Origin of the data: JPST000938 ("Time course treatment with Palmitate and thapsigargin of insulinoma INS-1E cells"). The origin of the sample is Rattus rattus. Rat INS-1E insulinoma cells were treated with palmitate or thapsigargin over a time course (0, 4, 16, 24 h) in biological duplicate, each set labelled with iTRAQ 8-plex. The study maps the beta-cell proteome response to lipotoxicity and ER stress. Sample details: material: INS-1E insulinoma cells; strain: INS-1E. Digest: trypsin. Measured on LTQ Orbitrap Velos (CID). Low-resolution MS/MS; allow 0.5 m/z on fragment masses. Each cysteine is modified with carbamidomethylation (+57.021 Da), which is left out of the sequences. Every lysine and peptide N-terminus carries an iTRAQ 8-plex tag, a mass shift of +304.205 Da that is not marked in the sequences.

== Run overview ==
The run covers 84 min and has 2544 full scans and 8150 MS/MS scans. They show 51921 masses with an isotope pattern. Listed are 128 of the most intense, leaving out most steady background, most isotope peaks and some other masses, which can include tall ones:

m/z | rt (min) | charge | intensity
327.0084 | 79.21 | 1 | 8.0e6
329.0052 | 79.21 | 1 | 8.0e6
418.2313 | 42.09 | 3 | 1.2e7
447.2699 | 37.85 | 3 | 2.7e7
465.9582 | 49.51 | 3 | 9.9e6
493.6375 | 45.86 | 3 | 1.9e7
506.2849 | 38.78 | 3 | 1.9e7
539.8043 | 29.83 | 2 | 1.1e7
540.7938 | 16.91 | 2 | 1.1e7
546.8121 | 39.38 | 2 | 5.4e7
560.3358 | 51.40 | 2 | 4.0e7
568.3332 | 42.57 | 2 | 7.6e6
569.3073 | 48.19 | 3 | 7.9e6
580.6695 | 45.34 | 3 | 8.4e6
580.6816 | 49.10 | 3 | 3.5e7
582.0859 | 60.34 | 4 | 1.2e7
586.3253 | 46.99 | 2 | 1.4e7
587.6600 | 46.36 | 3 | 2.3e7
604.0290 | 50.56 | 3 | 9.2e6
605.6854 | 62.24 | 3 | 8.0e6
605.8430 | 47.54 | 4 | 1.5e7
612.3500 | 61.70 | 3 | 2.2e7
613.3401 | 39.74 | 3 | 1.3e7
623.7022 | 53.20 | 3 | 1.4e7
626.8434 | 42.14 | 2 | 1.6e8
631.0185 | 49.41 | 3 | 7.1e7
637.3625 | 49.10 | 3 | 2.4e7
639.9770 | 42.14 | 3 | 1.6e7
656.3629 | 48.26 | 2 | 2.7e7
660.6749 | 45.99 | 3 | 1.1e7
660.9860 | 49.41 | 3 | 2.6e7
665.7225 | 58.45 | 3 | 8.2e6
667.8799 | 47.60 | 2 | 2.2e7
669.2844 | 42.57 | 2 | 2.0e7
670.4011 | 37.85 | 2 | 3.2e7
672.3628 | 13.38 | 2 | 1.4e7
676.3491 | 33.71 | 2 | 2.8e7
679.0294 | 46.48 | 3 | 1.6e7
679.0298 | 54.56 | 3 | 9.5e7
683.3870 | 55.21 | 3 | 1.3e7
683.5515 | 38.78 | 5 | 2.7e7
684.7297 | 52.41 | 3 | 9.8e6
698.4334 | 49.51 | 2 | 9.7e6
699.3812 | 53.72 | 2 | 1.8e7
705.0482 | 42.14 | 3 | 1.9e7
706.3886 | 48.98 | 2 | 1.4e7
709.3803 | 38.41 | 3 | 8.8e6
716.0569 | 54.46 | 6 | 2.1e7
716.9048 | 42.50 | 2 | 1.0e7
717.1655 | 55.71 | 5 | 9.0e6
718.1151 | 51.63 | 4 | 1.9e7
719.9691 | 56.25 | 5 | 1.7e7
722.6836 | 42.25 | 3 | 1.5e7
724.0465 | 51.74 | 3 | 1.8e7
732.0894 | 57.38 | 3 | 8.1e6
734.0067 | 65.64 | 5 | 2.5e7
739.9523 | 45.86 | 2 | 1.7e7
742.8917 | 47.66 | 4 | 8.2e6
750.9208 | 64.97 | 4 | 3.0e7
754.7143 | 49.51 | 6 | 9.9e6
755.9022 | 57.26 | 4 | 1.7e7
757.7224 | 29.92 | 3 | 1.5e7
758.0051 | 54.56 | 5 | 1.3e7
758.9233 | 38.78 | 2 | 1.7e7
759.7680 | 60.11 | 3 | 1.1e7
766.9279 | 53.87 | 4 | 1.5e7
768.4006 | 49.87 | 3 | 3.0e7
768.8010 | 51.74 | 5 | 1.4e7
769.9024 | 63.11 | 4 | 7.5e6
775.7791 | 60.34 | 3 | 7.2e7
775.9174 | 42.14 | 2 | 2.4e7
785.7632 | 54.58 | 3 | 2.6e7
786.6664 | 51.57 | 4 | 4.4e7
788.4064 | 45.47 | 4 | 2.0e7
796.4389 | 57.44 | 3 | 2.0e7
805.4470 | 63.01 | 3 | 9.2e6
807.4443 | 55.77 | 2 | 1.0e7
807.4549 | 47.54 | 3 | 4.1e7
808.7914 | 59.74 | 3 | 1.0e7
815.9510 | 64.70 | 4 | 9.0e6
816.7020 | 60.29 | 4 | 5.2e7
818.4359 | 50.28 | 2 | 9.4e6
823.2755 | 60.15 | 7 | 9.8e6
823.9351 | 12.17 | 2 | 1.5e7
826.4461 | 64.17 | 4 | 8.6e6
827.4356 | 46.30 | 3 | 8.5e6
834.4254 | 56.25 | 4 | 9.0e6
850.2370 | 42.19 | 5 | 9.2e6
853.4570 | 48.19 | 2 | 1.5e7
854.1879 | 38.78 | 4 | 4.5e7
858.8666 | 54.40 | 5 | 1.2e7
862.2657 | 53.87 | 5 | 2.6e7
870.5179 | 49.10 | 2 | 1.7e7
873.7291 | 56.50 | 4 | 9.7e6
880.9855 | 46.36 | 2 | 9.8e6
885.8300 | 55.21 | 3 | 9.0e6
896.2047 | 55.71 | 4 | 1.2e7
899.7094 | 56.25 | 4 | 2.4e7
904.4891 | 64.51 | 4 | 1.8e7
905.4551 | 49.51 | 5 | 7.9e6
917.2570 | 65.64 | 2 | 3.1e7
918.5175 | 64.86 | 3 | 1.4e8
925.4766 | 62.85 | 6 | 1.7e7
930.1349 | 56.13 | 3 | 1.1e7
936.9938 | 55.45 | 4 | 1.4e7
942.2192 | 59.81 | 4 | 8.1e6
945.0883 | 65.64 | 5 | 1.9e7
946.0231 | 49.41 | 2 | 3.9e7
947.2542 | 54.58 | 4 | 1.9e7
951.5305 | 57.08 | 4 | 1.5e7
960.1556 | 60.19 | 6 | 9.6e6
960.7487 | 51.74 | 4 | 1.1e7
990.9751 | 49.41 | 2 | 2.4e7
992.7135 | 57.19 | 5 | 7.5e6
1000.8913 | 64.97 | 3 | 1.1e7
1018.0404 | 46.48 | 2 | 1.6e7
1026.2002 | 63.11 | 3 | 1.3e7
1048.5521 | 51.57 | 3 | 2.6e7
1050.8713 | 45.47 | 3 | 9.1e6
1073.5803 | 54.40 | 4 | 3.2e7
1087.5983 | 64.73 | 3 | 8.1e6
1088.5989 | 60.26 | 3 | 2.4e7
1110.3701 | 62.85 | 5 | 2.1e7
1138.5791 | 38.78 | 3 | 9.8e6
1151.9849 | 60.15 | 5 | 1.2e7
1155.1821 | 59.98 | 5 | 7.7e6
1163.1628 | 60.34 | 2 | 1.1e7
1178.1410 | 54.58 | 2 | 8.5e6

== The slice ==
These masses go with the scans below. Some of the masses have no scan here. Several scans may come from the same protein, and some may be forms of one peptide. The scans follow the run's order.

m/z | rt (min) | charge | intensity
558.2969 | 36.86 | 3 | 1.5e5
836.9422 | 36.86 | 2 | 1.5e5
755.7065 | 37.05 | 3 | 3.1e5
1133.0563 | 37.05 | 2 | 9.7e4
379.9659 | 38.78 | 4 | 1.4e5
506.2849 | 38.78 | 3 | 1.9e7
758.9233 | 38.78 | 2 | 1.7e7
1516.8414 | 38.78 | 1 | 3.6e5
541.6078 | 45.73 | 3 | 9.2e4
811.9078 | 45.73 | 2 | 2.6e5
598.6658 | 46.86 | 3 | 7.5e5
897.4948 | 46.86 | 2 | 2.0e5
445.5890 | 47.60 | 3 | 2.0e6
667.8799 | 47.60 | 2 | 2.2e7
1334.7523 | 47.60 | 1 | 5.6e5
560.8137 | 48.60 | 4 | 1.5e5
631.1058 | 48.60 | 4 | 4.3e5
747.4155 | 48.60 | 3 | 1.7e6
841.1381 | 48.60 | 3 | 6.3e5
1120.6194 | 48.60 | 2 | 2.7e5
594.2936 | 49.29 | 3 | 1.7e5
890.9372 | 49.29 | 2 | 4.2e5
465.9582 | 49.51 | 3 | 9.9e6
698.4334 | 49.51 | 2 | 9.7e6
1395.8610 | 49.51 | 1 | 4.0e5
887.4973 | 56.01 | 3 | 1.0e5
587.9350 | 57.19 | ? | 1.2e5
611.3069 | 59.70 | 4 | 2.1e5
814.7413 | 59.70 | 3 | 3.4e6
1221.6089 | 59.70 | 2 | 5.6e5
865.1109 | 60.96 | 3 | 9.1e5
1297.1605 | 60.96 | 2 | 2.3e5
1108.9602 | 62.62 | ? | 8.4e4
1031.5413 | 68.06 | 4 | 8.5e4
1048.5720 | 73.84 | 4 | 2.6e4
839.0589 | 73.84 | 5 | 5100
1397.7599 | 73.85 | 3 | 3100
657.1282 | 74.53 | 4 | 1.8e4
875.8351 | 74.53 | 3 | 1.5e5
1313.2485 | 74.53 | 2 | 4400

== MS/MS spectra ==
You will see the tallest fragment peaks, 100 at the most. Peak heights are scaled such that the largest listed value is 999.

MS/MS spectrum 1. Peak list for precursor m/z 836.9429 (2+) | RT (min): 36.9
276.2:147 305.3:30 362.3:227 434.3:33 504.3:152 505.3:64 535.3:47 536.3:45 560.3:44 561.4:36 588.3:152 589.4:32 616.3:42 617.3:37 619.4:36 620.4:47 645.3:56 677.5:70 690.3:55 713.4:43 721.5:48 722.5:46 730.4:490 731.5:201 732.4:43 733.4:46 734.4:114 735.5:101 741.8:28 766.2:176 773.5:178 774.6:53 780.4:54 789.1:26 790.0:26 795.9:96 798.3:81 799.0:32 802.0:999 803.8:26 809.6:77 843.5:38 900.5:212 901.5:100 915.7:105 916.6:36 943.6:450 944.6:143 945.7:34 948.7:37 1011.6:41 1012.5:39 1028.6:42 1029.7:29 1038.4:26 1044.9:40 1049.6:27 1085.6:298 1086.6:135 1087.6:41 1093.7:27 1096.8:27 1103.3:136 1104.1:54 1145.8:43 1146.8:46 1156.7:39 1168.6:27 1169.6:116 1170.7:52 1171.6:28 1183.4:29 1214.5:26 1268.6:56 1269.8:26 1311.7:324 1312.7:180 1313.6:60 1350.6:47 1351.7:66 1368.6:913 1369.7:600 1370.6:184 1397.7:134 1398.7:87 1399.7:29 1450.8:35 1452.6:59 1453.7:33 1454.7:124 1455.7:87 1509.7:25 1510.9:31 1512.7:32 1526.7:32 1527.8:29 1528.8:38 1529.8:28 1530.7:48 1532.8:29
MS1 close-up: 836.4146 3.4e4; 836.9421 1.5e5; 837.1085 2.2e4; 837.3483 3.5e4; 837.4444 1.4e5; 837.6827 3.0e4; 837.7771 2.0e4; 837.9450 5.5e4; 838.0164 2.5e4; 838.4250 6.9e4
Explained peaks: [(276.2, "y(2)"), (362.3, "b(1)"), (504.3, "y(4)"), (505.3, "y(4) isotope"), (560.3, "a(3)"), (588.3, "b(3)"), (589.4, "b(3) isotope"), (616.3, "y(5)-NH3"), (645.3, "b(4)"), (713.4, "y(6)-NH3"), (730.4, "y(6)"), (731.5, "y(6) isotope"), (773.5, "b(5)"), (774.6, "b(5) isotope"), (843.5, "y(7)"), (900.5, "y(8)"), (901.5, "y(8) isotope"), (943.6, "b(7)"), (944.6, "b(7) isotope"), (1011.6, "y(9)-NH3"), (1028.6, "y(9)"), (1029.7, "y(9) isotope"), (1085.6, "y(10)"), (1086.6, "y(10) isotope"), (1169.6, "b(9)"), (1170.7, "b(9) isotope"), (1268.6, "b(10)"), (1269.8, "b(10) isotope"), (1311.7, "y(12)"), (1312.7, "y(12) isotope"), (1397.7, "b(11)"), (1398.7, "b(11) isotope")]
Potential peptides:
* GPEGQGLPEVETR, probability 0.99
Protein: Coiled-coil domain-containing protein 93 (Ccdc93, Q5BJT7, Rattus norvegicus)

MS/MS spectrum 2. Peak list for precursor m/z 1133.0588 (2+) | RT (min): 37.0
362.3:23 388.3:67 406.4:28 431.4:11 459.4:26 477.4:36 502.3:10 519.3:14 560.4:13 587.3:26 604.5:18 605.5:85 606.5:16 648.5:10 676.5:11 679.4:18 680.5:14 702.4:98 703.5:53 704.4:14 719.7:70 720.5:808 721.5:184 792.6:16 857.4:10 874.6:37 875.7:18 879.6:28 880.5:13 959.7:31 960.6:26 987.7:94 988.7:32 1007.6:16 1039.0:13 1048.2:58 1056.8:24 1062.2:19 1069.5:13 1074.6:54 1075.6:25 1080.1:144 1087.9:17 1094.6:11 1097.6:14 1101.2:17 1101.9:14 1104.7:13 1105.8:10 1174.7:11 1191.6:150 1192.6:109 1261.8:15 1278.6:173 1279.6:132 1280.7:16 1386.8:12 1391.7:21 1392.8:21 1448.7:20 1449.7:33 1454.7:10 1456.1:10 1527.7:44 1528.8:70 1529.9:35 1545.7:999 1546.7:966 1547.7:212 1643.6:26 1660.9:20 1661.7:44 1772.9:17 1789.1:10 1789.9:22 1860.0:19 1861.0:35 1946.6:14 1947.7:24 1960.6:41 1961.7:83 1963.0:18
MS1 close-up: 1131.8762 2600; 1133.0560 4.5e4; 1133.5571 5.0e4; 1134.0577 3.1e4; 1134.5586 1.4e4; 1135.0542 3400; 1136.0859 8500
Explained peaks: [(406.4, "b(1)"), (459.4, "b(2)-H2O"), (477.4, "b(2)"), (519.3, "y(5)"), (605.5, "b(3)"), (606.5, "b(3) isotope"), (679.4, "y(6)"), (702.4, "b(4)-H2O"), (720.5, "b(4)"), (721.5, "b(4) isotope"), (874.6, "b(6)"), (875.7, "b(6) isotope"), (879.6, "y(8)"), (880.5, "y(8) isotope"), (959.7, "a(7)"), (987.7, "b(7)"), (988.7, "b(7) isotope"), (1056.8, "b(8)-H2O"), (1074.6, "b(8)"), (1075.6, "b(8) isotope"), (1191.6, "y(11)"), (1192.6, "y(11) isotope"), (1278.6, "y(12)"), (1279.6, "y(12) isotope"), (1386.8, "b(11)"), (1391.7, "y(13)"), (1392.8, "y(13) isotope"), (1448.7, "y(14)"), (1527.7, "y(15)-H2O"), (1528.8, "y(15)-NH3"), (1529.9, "y(15)-NH3 isotope"), (1545.7, "y(15)"), (1546.7, "y(15) isotope"), (1660.9, "y(16)")]
Potential peptides:
* TAQDPGISPSQSLCAEGSR, probability 0.99
Protein: CCM2 scaffold protein (Ccm2, A0A8I5ZT10, Rattus norvegicus)

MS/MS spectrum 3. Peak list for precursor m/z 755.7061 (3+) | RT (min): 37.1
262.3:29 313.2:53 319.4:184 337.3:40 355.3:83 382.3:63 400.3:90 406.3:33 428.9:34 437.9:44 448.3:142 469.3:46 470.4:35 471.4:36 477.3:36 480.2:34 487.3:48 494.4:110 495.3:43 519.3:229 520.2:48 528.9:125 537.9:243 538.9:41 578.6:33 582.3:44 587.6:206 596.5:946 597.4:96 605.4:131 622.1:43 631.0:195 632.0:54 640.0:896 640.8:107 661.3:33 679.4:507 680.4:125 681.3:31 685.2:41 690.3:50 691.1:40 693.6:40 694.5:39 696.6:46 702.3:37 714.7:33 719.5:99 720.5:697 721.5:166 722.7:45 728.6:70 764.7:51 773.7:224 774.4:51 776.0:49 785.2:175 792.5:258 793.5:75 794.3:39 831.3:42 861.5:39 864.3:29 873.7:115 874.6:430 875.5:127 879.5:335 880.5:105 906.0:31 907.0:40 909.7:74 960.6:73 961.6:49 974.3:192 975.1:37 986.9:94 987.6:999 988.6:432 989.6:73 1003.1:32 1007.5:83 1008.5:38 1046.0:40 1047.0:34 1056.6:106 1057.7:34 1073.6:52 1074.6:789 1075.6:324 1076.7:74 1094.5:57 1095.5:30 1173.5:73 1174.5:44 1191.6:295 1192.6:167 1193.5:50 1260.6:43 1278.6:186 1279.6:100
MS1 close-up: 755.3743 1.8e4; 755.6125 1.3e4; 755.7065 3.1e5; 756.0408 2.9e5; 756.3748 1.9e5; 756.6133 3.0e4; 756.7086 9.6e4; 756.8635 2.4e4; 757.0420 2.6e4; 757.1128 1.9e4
Same neutral mass as scan 2, in a different charge state and at about the same time. Recurring here: scan 2's b(6), b(7), b(8), y(5), y(6), y(8), y(11) and y(12).
Explained peaks: [(262.3, "y(2)"), (319.4, "y(3)"), (406.3, "b(1)"), (448.3, "y(4)"), (477.3, "b(2)"), (494.4, "b(7)++"), (519.3, "y(5)"), (520.2, "y(5) isotope"), (537.9, "b(8)++"), (587.6, "y(11)-H2O++ or b(3)-H2O"), (596.5, "y(11)++"), (605.4, "b(3)"), (631.0, "y(12)-H2O++"), (640.0, "y(12)++"), (661.3, "y(6)-H2O"), (679.4, "y(6)"), (680.4, "y(6) isotope"), (696.6, "y(13)++"), (720.5, "b(4)"), (721.5, "b(4) isotope"), (773.7, "y(15)++"), (785.2, "b(13)-H2O++"), (792.5, "y(7)"), (793.5, "y(7) isotope"), (861.5, "y(8)-H2O"), (874.6, "b(6)"), (875.5, "b(6) isotope"), (879.5, "y(8)"), (880.5, "y(8) isotope"), (974.3, "b(16)++"), (987.6, "b(7)"), (988.6, "b(7) isotope"), (1007.5, "y(9)"), (1008.5, "y(9) isotope"), (1046.0, "b(18)++"), (1056.6, "b(8)-H2O"), (1074.6, "b(8)"), (1075.6, "b(8) isotope"), (1094.5, "y(10)"), (1095.5, "y(10) isotope"), (1191.6, "y(11)"), (1192.6, "y(11) isotope"), (1278.6, "y(12)"), (1279.6, "y(12) isotope")]
Potential peptides:
* TAQDPGISPSQSLCAEGSR, probability 0.99
Protein: CCM2 scaffold protein (Ccm2, A0A8I5ZT10, Rattus norvegicus)

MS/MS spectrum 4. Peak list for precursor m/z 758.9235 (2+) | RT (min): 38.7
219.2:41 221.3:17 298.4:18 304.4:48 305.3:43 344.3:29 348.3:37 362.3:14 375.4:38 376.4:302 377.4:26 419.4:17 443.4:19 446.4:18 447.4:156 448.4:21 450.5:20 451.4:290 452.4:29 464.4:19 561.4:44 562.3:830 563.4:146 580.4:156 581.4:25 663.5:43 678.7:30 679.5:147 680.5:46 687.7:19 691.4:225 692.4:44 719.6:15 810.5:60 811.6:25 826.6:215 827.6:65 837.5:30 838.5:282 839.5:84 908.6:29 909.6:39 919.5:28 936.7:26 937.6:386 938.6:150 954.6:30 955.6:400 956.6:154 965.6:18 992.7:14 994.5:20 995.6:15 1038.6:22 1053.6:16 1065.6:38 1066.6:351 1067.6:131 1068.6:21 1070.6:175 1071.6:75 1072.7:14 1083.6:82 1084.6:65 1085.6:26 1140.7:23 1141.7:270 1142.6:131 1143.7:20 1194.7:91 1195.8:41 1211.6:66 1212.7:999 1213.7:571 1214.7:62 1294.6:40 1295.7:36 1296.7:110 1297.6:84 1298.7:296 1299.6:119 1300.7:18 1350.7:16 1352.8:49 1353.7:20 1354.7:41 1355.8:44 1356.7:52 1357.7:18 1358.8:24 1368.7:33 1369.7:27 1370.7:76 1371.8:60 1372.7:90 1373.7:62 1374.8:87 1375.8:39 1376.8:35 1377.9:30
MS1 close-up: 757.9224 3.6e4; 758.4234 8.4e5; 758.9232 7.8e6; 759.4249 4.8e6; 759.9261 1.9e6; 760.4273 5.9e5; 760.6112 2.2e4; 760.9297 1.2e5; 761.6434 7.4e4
Explained peaks: [(348.3, "a(1)"), (376.4, "b(1)"), (377.4, "b(1) isotope"), (447.4, "b(2)"), (448.4, "b(2) isotope"), (451.4, "y(1)"), (452.4, "y(1) isotope"), (562.3, "b(3)"), (580.4, "y(2)"), (581.4, "y(2) isotope"), (679.5, "y(3)"), (680.5, "y(3) isotope"), (691.4, "b(4)"), (692.4, "b(4) isotope"), (810.5, "a(5)"), (826.6, "y(4)"), (827.6, "y(4) isotope"), (838.5, "b(5)"), (839.5, "b(5) isotope"), (909.6, "a(6)"), (919.5, "b(6)-H2O"), (937.6, "b(6)"), (955.6, "y(5)"), (956.6, "y(5) isotope"), (1038.6, "a(7)"), (1066.6, "b(7)"), (1067.6, "b(7) isotope"), (1070.6, "y(6)"), (1071.6, "y(6) isotope"), (1141.7, "y(7)"), (1142.6, "y(7) isotope")]
Potential peptides:
* AADEFVEK, probability 0.99
Protein: Hydroxyacyl-coenzyme A dehydrogenase, mitochondrial (Hadh, Q9WVK7, Rattus norvegicus)

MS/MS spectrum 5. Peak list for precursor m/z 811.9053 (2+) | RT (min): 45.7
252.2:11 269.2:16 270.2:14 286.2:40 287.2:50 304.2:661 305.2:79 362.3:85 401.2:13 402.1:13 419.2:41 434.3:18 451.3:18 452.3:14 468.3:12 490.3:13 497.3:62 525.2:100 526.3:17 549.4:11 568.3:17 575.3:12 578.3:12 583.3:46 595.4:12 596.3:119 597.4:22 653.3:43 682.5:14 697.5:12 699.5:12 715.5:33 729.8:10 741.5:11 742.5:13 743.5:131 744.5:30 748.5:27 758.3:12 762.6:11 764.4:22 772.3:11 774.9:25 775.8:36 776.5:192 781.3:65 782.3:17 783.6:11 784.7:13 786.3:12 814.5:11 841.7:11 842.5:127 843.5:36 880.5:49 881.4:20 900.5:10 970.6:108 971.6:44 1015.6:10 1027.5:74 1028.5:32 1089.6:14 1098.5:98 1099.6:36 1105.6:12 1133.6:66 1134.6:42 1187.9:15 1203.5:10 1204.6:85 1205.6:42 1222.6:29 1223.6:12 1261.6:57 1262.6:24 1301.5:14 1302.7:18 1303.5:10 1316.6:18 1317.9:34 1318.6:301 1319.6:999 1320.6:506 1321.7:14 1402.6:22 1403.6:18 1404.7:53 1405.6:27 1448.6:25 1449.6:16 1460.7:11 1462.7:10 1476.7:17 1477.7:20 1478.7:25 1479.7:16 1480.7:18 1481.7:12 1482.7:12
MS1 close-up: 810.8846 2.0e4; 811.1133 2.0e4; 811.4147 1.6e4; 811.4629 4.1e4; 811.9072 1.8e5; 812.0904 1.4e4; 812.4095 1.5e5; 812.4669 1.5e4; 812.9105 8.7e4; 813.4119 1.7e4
Explained peaks: [(286.2, "y(2)-H2O"), (287.2, "y(2)-NH3"), (304.2, "y(2)"), (362.3, "b(1)"), (419.2, "y(3)"), (497.3, "a(2)"), (525.2, "b(2)"), (526.3, "b(2) isotope"), (596.3, "b(3)"), (597.4, "b(3) isotope"), (653.3, "y(5)"), (715.5, "a(4)"), (743.5, "b(4)"), (744.5, "b(4) isotope"), (764.4, "y(6)-NH3"), (781.3, "y(6)"), (782.3, "y(6) isotope"), (842.5, "b(5)"), (843.5, "b(5) isotope"), (880.5, "y(7)"), (881.4, "y(7) isotope"), (970.6, "b(6)"), (971.6, "b(6) isotope"), (1027.5, "y(8)"), (1028.5, "y(8) isotope"), (1098.5, "y(9)"), (1099.6, "y(9) isotope"), (1133.6, "b(7)"), (1134.6, "b(7) isotope"), (1204.6, "b(8)"), (1205.6, "b(8) isotope"), (1261.6, "y(10)"), (1262.6, "y(10) isotope"), (1319.6, "b(9)"), (1320.6, "b(9) isotope"), (1448.6, "b(10)"), (1449.6, "b(10) isotope")]
Potential peptides:
* GYAFVQYAN(deam)ER, probability 0.99
Protein: RALY heterogeneous nuclear ribonucleoprotein (Raly, E9PTI6, Rattus norvegicus)

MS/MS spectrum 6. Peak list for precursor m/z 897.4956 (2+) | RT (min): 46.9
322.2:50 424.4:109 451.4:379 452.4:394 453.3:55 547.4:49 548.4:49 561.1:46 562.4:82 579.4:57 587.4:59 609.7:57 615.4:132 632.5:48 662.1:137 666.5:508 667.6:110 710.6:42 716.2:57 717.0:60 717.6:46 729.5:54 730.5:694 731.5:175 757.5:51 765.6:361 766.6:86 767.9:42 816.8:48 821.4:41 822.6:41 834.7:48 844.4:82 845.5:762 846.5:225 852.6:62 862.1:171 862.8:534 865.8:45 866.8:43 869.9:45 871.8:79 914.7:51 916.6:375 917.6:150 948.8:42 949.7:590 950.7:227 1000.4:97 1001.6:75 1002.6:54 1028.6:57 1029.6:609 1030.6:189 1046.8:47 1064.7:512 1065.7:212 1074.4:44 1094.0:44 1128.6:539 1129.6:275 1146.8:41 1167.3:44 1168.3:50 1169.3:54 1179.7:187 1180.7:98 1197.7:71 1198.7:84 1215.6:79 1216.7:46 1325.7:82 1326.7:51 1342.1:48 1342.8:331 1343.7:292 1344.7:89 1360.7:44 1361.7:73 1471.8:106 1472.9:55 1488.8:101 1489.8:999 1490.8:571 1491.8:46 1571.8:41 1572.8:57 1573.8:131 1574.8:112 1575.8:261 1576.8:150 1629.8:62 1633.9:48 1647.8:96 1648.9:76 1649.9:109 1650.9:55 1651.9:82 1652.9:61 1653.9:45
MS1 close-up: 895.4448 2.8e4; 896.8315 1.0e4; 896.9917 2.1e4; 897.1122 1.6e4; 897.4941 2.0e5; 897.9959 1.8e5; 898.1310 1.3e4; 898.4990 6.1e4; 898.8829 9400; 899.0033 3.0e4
Explained peaks: [(424.4, "a(1)"), (451.4, "y(1)"), (452.4, "b(1)"), (453.3, "b(1) isotope"), (562.4, "y(2)-NH3"), (579.4, "y(2)"), (587.4, "a(2)"), (615.4, "b(2)"), (666.5, "y(3)"), (667.6, "y(3) isotope"), (730.5, "b(3)"), (731.5, "b(3) isotope"), (765.6, "y(4)"), (766.6, "y(4) isotope"), (845.5, "b(4)"), (846.5, "b(4) isotope"), (916.6, "b(5)"), (917.6, "b(5) isotope"), (949.7, "y(6)"), (950.7, "y(6) isotope"), (1029.6, "b(6)"), (1030.6, "b(6) isotope"), (1046.8, "y(7)-H2O"), (1064.7, "y(7)"), (1065.7, "y(7) isotope"), (1128.6, "b(7)"), (1129.6, "b(7) isotope"), (1179.7, "y(8)"), (1180.7, "y(8) isotope"), (1197.7, "b(8)-H2O"), (1215.6, "b(8)"), (1216.7, "b(8) isotope"), (1325.7, "b(9)-H2O"), (1342.8, "y(9)")]
Potential peptides:
* FYDDAIVSQK, probability 0.99
Protein: U5 small nuclear ribonucleoprotein 200 kDa helicase (Snrnp200, F1LNJ2, Rattus norvegicus)

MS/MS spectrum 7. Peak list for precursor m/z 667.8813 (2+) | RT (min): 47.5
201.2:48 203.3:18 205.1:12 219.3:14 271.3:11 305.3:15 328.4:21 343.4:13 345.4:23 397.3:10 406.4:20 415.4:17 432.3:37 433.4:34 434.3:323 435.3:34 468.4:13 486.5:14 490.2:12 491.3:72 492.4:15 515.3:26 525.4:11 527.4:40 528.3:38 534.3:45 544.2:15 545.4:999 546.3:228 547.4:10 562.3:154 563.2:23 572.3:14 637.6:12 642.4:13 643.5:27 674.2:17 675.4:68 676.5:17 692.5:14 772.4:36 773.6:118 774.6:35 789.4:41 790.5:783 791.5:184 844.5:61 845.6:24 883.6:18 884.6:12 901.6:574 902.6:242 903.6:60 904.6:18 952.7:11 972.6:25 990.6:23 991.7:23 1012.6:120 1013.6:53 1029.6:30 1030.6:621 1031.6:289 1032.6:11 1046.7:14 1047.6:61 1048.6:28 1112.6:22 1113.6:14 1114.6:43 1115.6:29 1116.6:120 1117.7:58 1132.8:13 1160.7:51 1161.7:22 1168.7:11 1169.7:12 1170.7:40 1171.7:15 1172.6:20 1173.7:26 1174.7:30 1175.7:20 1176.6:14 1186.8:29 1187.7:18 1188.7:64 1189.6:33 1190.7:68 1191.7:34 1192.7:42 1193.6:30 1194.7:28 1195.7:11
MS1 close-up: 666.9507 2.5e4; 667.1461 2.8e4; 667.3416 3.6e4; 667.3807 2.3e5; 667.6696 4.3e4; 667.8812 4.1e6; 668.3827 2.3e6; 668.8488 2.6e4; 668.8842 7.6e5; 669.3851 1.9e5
Explained peaks: [(345.4, "y(3)"), (432.3, "y(4)"), (434.3, "b(1)"), (435.3, "b(1) isotope"), (491.3, "b(2)"), (492.4, "b(2) isotope"), (527.4, "y(5)-H2O"), (534.3, "a(3)"), (545.4, "y(5)"), (546.3, "y(5) isotope"), (562.3, "b(3)"), (563.2, "b(3) isotope"), (643.5, "y(6)-NH3"), (675.4, "b(4)"), (676.5, "b(4) isotope"), (772.4, "b(5)-H2O"), (773.6, "y(7)"), (774.6, "y(7) isotope"), (790.5, "b(5)"), (791.5, "b(5) isotope"), (844.5, "y(8)"), (845.6, "y(8) isotope"), (901.6, "y(9)"), (902.6, "y(9) isotope"), (903.6, "b(6)"), (904.6, "b(6) isotope"), (972.6, "b(7)-H2O"), (990.6, "b(7)"), (1029.6, "b(8)-H2O"), (1047.6, "b(8)"), (1048.6, "b(8) isotope"), (1160.7, "b(9)"), (1161.7, "b(9) isotope")]
Potential peptides:
* EGALDLSGLR, probability 0.99
Protein: Phosphoenolpyruvate carboxykinase [GTP], mitochondrial (Pck2, F1LQJ7, Rattus norvegicus)

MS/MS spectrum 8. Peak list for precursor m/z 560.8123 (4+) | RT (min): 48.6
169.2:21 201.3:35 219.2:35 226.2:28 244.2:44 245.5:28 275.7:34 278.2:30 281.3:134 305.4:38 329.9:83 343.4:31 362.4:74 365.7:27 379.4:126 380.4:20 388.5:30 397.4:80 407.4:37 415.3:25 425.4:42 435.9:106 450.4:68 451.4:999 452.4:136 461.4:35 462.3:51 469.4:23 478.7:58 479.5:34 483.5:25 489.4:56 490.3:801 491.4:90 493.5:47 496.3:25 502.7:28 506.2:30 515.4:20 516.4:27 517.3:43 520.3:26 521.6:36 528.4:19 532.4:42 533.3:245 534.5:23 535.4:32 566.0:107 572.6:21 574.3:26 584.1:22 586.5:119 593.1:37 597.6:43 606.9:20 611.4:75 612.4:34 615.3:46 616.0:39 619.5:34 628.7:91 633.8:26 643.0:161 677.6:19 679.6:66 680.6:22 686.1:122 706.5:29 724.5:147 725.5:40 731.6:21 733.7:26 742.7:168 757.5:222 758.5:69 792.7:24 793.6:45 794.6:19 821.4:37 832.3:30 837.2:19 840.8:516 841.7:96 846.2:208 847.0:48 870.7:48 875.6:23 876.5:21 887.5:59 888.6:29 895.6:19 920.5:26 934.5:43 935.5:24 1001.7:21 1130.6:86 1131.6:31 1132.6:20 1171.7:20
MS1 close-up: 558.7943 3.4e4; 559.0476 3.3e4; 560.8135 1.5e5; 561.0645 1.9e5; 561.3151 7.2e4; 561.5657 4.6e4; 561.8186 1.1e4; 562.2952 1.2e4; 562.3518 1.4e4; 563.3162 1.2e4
Explained peaks: [(281.3, "b(3)++"), (329.9, "b(4)++"), (362.4, "b(1)"), (379.4, "b(5)++"), (397.4, "y(4)++"), (435.9, "b(6)++"), (451.4, "y(1)"), (452.4, "y(1) isotope"), (462.3, "a(2)"), (490.3, "b(2)"), (491.4, "b(2) isotope"), (533.3, "a(3) or y(2)-NH3"), (586.5, "b(9)++"), (628.7, "y(8)++"), (643.0, "b(10)++"), (679.6, "y(3)"), (680.6, "y(3) isotope"), (686.1, "y(9)++"), (724.5, "b(11)++"), (742.7, "y(10)++"), (757.5, "b(5)"), (758.5, "b(5) isotope"), (793.6, "y(4)"), (794.6, "y(4) isotope"), (840.8, "y(12)++"), (846.2, "b(13)++"), (870.7, "b(6)"), (1171.7, "b(9)")]
Potential peptides:
* GQAPVIDGELYNEVK, probability 0.99
Protein: Nuclear migration protein nudC (Nudc, Q63525, Rattus norvegicus)

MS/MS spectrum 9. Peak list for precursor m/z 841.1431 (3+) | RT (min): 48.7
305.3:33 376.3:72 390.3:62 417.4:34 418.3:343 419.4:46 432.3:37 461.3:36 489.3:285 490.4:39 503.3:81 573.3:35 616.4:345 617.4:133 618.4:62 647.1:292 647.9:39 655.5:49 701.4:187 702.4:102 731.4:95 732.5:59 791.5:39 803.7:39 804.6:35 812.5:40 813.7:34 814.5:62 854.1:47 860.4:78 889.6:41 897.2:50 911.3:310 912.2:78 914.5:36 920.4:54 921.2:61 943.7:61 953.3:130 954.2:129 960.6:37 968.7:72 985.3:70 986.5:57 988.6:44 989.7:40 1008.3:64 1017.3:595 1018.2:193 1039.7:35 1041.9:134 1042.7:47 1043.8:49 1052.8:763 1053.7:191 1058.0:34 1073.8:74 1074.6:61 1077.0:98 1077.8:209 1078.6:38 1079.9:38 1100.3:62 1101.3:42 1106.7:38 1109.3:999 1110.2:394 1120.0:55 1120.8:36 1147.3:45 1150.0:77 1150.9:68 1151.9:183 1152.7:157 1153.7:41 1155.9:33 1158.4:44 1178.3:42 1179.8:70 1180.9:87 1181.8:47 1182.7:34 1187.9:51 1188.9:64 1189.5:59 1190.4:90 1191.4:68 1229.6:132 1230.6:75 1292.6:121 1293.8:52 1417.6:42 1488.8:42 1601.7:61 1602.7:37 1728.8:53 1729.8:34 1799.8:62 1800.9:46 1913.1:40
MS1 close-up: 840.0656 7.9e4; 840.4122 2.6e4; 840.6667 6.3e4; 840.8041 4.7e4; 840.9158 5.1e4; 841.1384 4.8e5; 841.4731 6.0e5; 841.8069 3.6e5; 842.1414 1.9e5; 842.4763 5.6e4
Explained peaks: [(390.3, "a(1)"), (418.3, "b(1)"), (419.4, "b(1) isotope"), (432.3, "y(4)"), (461.3, "a(2)"), (489.3, "b(2)"), (490.4, "b(2) isotope"), (503.3, "y(5)"), (616.4, "y(6)"), (617.4, "y(6) isotope"), (647.1, "y(9)++"), (701.4, "b(4)"), (702.4, "b(4) isotope"), (731.4, "y(7)"), (814.5, "b(5)"), (860.4, "y(8)"), (911.3, "y(14)++"), (953.3, "b(12)++"), (1017.3, "y(16)++"), (1052.8, "y(17)++"), (1229.6, "b(9)"), (1230.6, "b(9) isotope"), (1292.6, "y(9)")]
Potential peptides:
* IAPDLTAQDKEDIASVAR, probability 0.99
Protein: Dihydroorotate dehydrogenase (quinone), mitochondrial (Dhodh, Q63707, Rattus norvegicus)

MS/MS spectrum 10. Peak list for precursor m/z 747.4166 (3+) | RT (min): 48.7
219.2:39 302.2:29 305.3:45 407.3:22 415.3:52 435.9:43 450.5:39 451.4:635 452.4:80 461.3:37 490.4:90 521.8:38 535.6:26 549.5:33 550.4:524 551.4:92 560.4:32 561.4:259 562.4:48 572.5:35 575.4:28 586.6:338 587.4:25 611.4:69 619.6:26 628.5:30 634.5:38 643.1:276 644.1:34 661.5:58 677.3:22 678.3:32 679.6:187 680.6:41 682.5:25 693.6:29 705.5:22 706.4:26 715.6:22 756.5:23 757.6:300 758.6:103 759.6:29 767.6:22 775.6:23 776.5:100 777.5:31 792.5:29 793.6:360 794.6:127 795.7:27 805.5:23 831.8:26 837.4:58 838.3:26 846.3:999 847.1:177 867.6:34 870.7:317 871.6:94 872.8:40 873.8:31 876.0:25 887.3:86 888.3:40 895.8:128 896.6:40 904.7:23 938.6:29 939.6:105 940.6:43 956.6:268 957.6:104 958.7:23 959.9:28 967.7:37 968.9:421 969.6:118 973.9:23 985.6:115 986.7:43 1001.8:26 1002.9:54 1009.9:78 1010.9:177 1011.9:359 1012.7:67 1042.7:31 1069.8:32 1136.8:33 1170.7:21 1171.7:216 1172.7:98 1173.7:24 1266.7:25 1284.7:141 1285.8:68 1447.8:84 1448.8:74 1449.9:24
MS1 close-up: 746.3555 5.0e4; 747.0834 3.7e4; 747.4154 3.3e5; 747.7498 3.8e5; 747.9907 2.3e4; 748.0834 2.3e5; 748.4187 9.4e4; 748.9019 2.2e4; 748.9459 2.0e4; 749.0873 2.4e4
Same neutral mass as scan 8, in a different charge state and at about the same time. The peaks in common include that scan's b(9), b(9)++, b(10)++, b(13)++, y(1), y(3), y(4) and y(8)++.
Explained peaks: [(451.4, "y(1)"), (452.4, "y(1) isotope"), (490.4, "b(2)"), (550.4, "y(2)"), (551.4, "y(2) isotope"), (561.4, "b(3)"), (562.4, "b(3) isotope"), (586.6, "b(9)++"), (628.5, "y(8)++"), (643.1, "b(10)++"), (661.5, "y(3)-H2O"), (679.6, "y(3)"), (680.6, "y(3) isotope"), (757.6, "b(5)"), (758.6, "b(5) isotope"), (775.6, "y(4)-H2O"), (776.5, "y(4)-NH3"), (777.5, "y(4)-NH3 isotope"), (793.6, "y(4)"), (794.6, "y(4) isotope"), (846.3, "b(13)++"), (870.7, "b(6)"), (871.6, "b(6) isotope"), (876.0, "y(13)++"), (895.8, "b(14)++"), (938.6, "y(5)-H2O"), (939.6, "y(5)-NH3"), (940.6, "y(5)-NH3 isotope"), (956.6, "y(5)"), (957.6, "y(5) isotope"), (985.6, "b(7)"), (986.7, "b(7) isotope"), (1042.7, "b(8)"), (1069.8, "y(6)"), (1171.7, "b(9)"), (1172.7, "b(9) isotope"), (1284.7, "b(10)"), (1285.8, "b(10) isotope"), (1447.8, "b(11)"), (1448.8, "b(11) isotope")]
Potential peptides:
* GQAPVIDGELYNEVK, probability 0.99
Protein: Nuclear migration protein nudC (Nudc, Q63525, Rattus norvegicus)

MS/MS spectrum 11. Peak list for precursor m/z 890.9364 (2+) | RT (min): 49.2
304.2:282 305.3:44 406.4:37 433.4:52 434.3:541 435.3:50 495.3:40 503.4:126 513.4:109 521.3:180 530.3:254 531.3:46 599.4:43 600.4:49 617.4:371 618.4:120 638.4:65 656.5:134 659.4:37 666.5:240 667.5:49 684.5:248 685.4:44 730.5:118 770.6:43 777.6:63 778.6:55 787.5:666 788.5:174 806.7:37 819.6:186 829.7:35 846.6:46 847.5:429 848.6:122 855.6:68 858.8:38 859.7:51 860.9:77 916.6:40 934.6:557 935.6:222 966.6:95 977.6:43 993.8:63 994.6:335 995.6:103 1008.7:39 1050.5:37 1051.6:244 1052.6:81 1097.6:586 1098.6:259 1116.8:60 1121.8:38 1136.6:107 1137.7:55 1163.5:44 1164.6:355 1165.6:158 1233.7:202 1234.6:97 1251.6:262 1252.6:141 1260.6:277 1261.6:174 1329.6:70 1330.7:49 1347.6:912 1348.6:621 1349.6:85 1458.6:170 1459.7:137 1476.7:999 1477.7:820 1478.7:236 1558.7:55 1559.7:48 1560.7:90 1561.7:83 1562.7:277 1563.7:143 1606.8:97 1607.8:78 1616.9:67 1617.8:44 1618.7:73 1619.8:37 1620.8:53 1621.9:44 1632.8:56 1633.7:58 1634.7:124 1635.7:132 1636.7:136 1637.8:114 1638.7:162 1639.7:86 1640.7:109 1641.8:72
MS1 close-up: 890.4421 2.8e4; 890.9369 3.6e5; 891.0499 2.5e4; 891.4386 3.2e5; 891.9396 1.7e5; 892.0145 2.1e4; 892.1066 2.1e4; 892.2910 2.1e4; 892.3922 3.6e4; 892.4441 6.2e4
Explained peaks: [(304.2, "y(2)"), (406.4, "a(1)"), (433.4, "y(3)"), (434.3, "b(1)"), (435.3, "b(1) isotope"), (503.4, "b(2)-H2O"), (513.4, "y(4)-NH3"), (521.3, "b(2)"), (530.3, "y(4)"), (531.3, "y(4) isotope"), (599.4, "y(5)-H2O"), (600.4, "y(5)-NH3"), (617.4, "y(5)"), (618.4, "y(5) isotope"), (656.5, "a(3)"), (666.5, "b(3)-H2O"), (667.5, "b(3)-H2O isotope"), (684.5, "b(3)"), (685.4, "b(3) isotope"), (730.5, "y(6)"), (787.5, "y(7)"), (788.5, "y(7) isotope"), (819.6, "a(4)"), (847.5, "b(4)"), (848.6, "b(4) isotope"), (916.6, "y(8)-H2O"), (934.6, "y(8)"), (935.6, "y(8) isotope"), (966.6, "a(5)"), (994.6, "b(5)"), (995.6, "b(5) isotope"), (1051.6, "b(6)"), (1052.6, "b(6) isotope"), (1097.6, "y(9)"), (1098.6, "y(9) isotope"), (1164.6, "b(7)"), (1165.6, "b(7) isotope"), (1233.7, "b(8)-H2O"), (1234.6, "b(8)-H2O isotope"), (1251.6, "b(8)"), (1252.6, "b(8) isotope"), (1260.6, "y(10)"), (1261.6, "y(10) isotope"), (1329.6, "y(11)-H2O"), (1347.6, "y(11)"), (1348.6, "y(11) isotope"), (1606.8, "b(11)"), (1607.8, "b(11) isotope")]
Potential peptides:
* ESYYFGLSPEER, probability 0.99
Protein: ubiquitinyl hydrolase 1 (Otud4, A0ABK0LA32, Rattus norvegicus)

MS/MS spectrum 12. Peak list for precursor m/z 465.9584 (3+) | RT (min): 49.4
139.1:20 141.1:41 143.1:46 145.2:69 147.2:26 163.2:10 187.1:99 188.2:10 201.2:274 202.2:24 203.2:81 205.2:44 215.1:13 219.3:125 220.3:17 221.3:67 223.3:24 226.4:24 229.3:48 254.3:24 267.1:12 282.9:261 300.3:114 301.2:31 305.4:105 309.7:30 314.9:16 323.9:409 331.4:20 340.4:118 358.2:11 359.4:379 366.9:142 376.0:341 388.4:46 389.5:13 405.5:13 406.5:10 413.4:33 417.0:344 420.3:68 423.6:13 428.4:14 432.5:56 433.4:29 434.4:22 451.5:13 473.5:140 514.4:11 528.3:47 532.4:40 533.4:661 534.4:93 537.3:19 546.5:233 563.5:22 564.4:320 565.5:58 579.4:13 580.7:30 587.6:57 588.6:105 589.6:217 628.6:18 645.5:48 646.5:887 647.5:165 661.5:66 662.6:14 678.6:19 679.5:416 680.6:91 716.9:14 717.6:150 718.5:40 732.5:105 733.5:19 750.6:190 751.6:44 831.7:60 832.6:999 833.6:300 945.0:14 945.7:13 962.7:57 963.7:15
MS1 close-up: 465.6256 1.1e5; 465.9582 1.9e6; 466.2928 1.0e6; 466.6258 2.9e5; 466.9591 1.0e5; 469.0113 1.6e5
Explained peaks: [(226.4, "y(1)++"), (282.9, "y(2)++"), (323.9, "b(3)++"), (340.4, "y(3)++"), (359.4, "b(4)++"), (366.9, "y(4)-H2O++"), (376.0, "y(4)++"), (417.0, "b(5)++"), (420.3, "b(1)"), (432.5, "y(5)++"), (473.5, "b(6)++"), (533.4, "b(2)"), (534.4, "b(2) isotope"), (546.5, "y(2)-H2O"), (564.4, "y(2)"), (565.5, "y(2) isotope"), (646.5, "b(3)"), (647.5, "b(3) isotope"), (661.5, "y(3)-H2O"), (662.6, "y(3)-H2O isotope"), (679.5, "y(3)"), (680.6, "y(3) isotope"), (717.6, "b(4)"), (718.5, "b(4) isotope"), (732.5, "y(4)-H2O"), (733.5, "y(4)-H2O isotope"), (750.6, "y(4)"), (751.6, "y(4) isotope"), (832.6, "b(5)"), (833.6, "b(5) isotope"), (945.7, "b(6)")]
Potential peptides:
* DLIADLK, probability 0.99
Protein: Annexin A6 (Anxa6, P48037, Rattus norvegicus)

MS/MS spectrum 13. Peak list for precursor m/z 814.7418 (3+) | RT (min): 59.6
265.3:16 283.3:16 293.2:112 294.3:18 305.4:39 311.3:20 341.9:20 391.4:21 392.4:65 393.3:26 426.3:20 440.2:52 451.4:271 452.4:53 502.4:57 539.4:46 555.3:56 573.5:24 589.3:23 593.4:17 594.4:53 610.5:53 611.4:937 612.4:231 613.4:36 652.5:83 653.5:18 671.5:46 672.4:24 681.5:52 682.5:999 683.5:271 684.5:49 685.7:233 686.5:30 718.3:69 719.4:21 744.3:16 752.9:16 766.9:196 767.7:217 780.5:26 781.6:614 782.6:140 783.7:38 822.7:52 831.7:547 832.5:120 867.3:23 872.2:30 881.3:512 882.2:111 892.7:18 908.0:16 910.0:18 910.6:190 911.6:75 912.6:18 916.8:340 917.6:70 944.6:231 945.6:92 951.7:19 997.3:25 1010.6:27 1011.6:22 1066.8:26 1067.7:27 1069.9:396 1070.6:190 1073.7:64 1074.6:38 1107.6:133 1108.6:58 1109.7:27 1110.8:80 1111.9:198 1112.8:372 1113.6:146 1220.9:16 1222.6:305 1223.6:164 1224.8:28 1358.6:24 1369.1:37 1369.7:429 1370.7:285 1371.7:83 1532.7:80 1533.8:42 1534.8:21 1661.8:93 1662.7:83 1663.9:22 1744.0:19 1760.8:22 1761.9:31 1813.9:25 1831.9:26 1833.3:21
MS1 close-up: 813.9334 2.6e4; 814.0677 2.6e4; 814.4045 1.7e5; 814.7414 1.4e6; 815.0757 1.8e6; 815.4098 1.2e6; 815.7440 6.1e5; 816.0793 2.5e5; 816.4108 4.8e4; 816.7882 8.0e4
Explained peaks: [(341.9, "y(3)++"), (392.4, "b(1)"), (451.4, "y(1)"), (452.4, "y(1) isotope"), (539.4, "b(2)"), (593.4, "y(2)-H2O"), (594.4, "y(2)-NH3"), (611.4, "y(2)"), (612.4, "y(2) isotope"), (652.5, "b(3)"), (653.5, "b(3) isotope"), (682.5, "y(3)"), (683.5, "y(3) isotope"), (685.7, "b(8)++"), (766.9, "b(9)++"), (781.6, "y(4) or b(4)"), (831.7, "y(10)++ or b(10)++"), (872.2, "b(11)-H2O++"), (881.3, "b(11)++"), (910.6, "y(5)"), (911.6, "y(5) isotope"), (916.8, "b(12)++"), (944.6, "b(5)"), (945.6, "b(5) isotope"), (1073.7, "y(6)"), (1074.6, "y(6) isotope"), (1107.6, "b(6)"), (1108.6, "b(6) isotope"), (1222.6, "b(7)"), (1223.6, "b(7) isotope"), (1369.7, "b(8)"), (1370.7, "b(8) isotope"), (1532.7, "b(9)"), (1533.8, "b(9) isotope"), (1661.8, "y(10) or b(10)"), (1760.8, "b(11)"), (1813.9, "b(12)-H2O"), (1831.9, "b(12)")]
Potential peptides:
* SFLEYYDFYEVACK, probability 0.99
Protein: Ubiquitin-conjugating enzyme E2 Z (Ube2z, Q3B7D1, Rattus norvegicus)

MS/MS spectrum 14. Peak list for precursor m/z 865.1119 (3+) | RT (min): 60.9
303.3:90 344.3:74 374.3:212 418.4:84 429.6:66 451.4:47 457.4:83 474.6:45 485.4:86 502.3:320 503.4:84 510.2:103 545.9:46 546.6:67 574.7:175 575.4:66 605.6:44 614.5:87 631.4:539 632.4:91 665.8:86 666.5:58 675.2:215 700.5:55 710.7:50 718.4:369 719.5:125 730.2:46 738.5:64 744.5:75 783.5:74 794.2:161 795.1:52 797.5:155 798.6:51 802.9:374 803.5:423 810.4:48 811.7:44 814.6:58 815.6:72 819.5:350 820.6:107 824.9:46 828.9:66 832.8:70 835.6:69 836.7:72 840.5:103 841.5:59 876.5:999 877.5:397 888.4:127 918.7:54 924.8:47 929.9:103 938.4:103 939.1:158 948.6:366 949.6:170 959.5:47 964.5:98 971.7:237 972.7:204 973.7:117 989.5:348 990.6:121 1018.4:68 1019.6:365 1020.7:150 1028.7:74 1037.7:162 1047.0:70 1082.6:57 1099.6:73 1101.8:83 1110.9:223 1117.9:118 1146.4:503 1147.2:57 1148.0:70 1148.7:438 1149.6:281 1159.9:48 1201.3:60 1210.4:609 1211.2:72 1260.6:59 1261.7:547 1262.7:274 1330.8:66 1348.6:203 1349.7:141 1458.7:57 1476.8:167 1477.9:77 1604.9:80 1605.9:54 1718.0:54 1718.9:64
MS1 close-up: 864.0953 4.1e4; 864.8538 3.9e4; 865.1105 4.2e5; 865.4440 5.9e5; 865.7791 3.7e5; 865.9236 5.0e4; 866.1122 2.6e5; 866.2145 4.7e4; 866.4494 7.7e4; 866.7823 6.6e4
Explained peaks: [(303.3, "y(2)"), (374.3, "y(3)"), (418.4, "b(1)"), (485.4, "y(4)-NH3"), (502.3, "y(4)"), (503.4, "y(4) isotope"), (546.6, "b(2)"), (614.5, "y(11)-H2O++ or y(5)-NH3"), (631.4, "y(5)"), (632.4, "y(5) isotope"), (675.2, "b(9)++"), (700.5, "y(6)-H2O"), (718.4, "y(6)"), (719.5, "y(6) isotope"), (794.2, "b(11)-H2O++"), (802.9, "b(11)++"), (814.6, "y(15)-H2O++"), (819.5, "y(7)"), (820.6, "y(7) isotope"), (835.6, "b(4)"), (876.5, "y(8)"), (877.5, "y(8) isotope"), (888.4, "b(13)++"), (938.4, "b(14)++"), (948.6, "b(5)"), (949.6, "b(5) isotope"), (989.5, "y(9)"), (990.6, "y(9) isotope"), (1019.6, "b(6)"), (1020.7, "b(6) isotope"), (1037.7, "b(16)-H2O++"), (1099.6, "y(10)-H2O"), (1101.8, "b(17)-H2O++"), (1110.9, "b(17)++"), (1146.4, "b(18)++"), (1148.7, "b(7)"), (1149.6, "b(7) isotope"), (1201.3, "b(19)-H2O++"), (1210.4, "b(19)++"), (1261.7, "b(8)"), (1262.7, "b(8) isotope"), (1330.8, "b(9)-H2O"), (1476.8, "b(10)"), (1477.9, "b(10) isotope"), (1604.9, "b(11)"), (1605.9, "b(11) isotope"), (1718.0, "b(12)"), (1718.9, "b(12) isotope")]
Potential peptides:
* LQECIAELSQQLGTSEQAQR, probability 0.99
Protein: Myosin phosphatase Rho interacting protein (Mprip, A0A0G2JUR5, Rattus norvegicus)

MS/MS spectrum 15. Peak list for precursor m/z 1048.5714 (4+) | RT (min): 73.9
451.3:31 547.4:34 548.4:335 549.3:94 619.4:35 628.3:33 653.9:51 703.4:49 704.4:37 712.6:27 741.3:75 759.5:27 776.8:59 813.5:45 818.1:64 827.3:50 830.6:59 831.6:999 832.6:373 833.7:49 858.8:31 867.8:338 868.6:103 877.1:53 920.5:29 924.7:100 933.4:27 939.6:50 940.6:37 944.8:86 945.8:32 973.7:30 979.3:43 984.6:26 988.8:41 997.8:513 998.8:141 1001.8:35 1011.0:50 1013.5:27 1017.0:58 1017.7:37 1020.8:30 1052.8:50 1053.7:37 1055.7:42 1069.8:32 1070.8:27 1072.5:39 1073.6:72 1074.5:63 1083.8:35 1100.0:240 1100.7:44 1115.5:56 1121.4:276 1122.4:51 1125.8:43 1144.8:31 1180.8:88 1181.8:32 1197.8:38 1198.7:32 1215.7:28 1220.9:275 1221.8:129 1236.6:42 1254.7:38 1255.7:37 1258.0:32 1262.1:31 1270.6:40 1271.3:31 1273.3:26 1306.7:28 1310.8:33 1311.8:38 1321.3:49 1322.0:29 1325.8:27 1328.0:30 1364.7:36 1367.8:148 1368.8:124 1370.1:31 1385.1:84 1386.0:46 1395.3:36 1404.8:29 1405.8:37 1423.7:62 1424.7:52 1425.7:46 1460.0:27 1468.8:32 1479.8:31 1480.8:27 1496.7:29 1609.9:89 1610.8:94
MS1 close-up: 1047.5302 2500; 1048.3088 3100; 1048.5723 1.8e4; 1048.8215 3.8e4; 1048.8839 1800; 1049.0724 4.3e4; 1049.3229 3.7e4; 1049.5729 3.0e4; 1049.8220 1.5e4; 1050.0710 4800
Explained peaks: [(451.3, "y(1)"), (548.4, "y(2)"), (549.3, "y(2) isotope"), (813.5, "y(5)-H2O"), (831.6, "y(5)"), (832.6, "y(5) isotope"), (939.6, "b(5)"), (940.6, "b(5) isotope"), (944.8, "y(6)"), (945.8, "y(6) isotope"), (997.8, "b(16)++"), (1052.8, "b(6)"), (1053.7, "b(6) isotope"), (1055.7, "y(7)-H2O"), (1073.6, "y(7)"), (1100.0, "y(18)++"), (1144.8, "y(8)"), (1180.8, "b(7)"), (1181.8, "b(7) isotope"), (1220.9, "y(20)++"), (1385.1, "y(24)++"), (1404.8, "y(10)"), (1423.7, "b(10)"), (1424.7, "b(10) isotope")]
Potential peptides:
* M(ox)LQM(ox)VLQGSVGATVNQGPLEVAQVFLAEIPADPK, probability 0.99
Protein: Dedicator of cytokinesis 8 (Dock8, A0A8I6A829, Rattus norvegicus)

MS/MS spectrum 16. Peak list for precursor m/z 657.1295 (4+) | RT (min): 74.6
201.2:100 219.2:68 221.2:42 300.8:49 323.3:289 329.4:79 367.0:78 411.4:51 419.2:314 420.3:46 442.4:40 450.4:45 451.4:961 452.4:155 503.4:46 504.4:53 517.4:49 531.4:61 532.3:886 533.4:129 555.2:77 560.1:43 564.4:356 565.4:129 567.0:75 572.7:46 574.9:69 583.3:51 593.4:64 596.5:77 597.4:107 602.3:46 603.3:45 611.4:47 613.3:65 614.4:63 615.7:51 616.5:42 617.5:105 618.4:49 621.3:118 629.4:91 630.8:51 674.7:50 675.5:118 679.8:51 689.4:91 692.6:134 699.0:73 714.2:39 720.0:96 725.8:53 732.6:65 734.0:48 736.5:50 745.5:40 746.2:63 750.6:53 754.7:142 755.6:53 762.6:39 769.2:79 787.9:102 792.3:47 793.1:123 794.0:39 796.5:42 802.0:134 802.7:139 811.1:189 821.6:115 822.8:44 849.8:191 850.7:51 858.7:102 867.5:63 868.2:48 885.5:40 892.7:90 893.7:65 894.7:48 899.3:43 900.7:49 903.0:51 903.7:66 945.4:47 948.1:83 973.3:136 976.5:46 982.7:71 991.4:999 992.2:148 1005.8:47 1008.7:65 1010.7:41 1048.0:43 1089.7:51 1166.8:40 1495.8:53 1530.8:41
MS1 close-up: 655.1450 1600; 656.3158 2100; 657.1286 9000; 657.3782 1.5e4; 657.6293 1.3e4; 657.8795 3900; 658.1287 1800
Explained peaks: [(323.3, "b(3)++"), (419.2, "b(1)"), (420.3, "b(1) isotope"), (451.4, "y(1)"), (452.4, "y(1) isotope"), (503.4, "y(6)++"), (504.4, "a(2)"), (532.3, "b(2)"), (533.4, "b(2) isotope"), (564.4, "y(2)"), (565.4, "y(2) isotope"), (617.5, "a(3)"), (675.5, "y(3)-NH3"), (692.6, "y(3)"), (732.6, "b(4)"), (754.7, "b(10)++"), (787.9, "y(11)++"), (802.0, "b(11)-H2O++"), (811.1, "b(11)++"), (821.6, "y(4)"), (858.7, "b(12)-H2O++"), (867.5, "b(12)++"), (892.7, "y(5)"), (893.7, "y(5) isotope"), (903.0, "b(13)++"), (991.4, "y(14)++"), (1005.8, "y(6)")]
Potential peptides:
* NLLSTW(diox)DEVILIAEQLK, probability 0.85
Protein: Tubulin-specific chaperone E (Tbce, Q5FVQ9, Rattus norvegicus)

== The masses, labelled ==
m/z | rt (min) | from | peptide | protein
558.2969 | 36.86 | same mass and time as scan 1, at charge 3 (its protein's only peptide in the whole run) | GPEGQGLPEVETR | Ccdc93 (rests on one peptide)
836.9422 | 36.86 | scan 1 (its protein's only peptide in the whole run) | GPEGQGLPEVETR | Ccdc93 (rests on one peptide)
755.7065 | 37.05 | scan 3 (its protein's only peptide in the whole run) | TAQDPGISPSQSLCAEGSR | Ccm2 (rests on one peptide)
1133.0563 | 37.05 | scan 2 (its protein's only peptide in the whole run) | TAQDPGISPSQSLCAEGSR | Ccm2 (rests on one peptide)
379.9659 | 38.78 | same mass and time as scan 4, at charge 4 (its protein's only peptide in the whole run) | AADEFVEK | Hadh (rests on one peptide)
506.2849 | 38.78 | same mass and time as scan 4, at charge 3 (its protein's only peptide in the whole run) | AADEFVEK | Hadh (rests on one peptide)
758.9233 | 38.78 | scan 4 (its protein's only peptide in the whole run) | AADEFVEK | Hadh (rests on one peptide)
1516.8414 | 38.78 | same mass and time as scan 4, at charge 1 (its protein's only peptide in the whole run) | AADEFVEK | Hadh (rests on one peptide)
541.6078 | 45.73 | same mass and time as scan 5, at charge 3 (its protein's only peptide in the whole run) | GYAFVQYAN(deam)ER | Raly (rests on one peptide)
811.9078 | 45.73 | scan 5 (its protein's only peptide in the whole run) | GYAFVQYAN(deam)ER | Raly (rests on one peptide)
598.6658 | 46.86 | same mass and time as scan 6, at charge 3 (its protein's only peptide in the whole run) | FYDDAIVSQK | Snrnp200 (rests on one peptide)
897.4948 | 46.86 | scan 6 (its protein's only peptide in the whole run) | FYDDAIVSQK | Snrnp200 (rests on one peptide)
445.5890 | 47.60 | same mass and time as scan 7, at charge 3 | EGALDLSGLR | Pck2
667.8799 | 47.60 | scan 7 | EGALDLSGLR | Pck2
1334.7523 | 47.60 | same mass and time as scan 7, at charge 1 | EGALDLSGLR | Pck2
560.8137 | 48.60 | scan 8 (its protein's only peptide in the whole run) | GQAPVIDGELYNEVK | Nudc (rests on one peptide)
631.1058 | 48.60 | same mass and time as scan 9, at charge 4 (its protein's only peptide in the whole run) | IAPDLTAQDKEDIASVAR | Dhodh (rests on one peptide)
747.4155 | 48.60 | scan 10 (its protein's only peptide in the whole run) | GQAPVIDGELYNEVK | Nudc (rests on one peptide)
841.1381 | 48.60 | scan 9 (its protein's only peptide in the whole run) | IAPDLTAQDKEDIASVAR | Dhodh (rests on one peptide)
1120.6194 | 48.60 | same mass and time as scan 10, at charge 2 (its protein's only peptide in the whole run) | GQAPVIDGELYNEVK | Nudc (rests on one peptide)
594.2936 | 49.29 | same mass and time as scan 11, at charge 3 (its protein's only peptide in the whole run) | ESYYFGLSPEER | Otud4 (rests on one peptide)
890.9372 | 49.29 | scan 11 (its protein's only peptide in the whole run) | ESYYFGLSPEER | Otud4 (rests on one peptide)
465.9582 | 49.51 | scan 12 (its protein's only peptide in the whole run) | DLIADLK | Anxa6 (rests on one peptide)
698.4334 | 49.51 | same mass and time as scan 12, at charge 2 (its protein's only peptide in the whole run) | DLIADLK | Anxa6 (rests on one peptide)
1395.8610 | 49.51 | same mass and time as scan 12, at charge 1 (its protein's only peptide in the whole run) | DLIADLK | Anxa6 (rests on one peptide)
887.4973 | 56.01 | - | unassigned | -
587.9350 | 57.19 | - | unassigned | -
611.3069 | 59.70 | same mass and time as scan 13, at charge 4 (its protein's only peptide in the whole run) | SFLEYYDFYEVACK | Ube2z (rests on one peptide)
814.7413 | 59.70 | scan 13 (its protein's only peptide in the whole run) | SFLEYYDFYEVACK | Ube2z (rests on one peptide)
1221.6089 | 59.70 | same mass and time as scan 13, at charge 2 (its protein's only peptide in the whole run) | SFLEYYDFYEVACK | Ube2z (rests on one peptide)
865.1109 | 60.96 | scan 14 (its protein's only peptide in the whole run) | LQECIAELSQQLGTSEQAQR | Mprip (rests on one peptide)
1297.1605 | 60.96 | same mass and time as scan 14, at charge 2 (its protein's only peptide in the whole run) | LQECIAELSQQLGTSEQAQR | Mprip (rests on one peptide)
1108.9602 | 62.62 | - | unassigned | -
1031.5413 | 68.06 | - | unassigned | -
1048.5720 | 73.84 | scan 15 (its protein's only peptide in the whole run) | M(ox)LQM(ox)VLQGSVGATVNQGPLEVAQVFLAEIPADPK | Dock8 (rests on one peptide)
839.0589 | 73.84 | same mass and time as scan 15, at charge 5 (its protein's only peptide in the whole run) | M(ox)LQM(ox)VLQGSVGATVNQGPLEVAQVFLAEIPADPK | Dock8 (rests on one peptide)
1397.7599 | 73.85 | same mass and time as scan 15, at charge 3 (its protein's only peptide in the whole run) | M(ox)LQM(ox)VLQGSVGATVNQGPLEVAQVFLAEIPADPK | Dock8 (rests on one peptide)
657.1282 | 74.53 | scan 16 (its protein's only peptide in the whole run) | NLLSTW(diox)DEVILIAEQLK | Tbce (rests on one peptide)
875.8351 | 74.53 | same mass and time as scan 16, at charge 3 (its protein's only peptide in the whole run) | NLLSTW(diox)DEVILIAEQLK | Tbce (rests on one peptide)
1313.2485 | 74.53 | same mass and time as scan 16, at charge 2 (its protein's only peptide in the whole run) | NLLSTW(diox)DEVILIAEQLK | Tbce (rests on one peptide)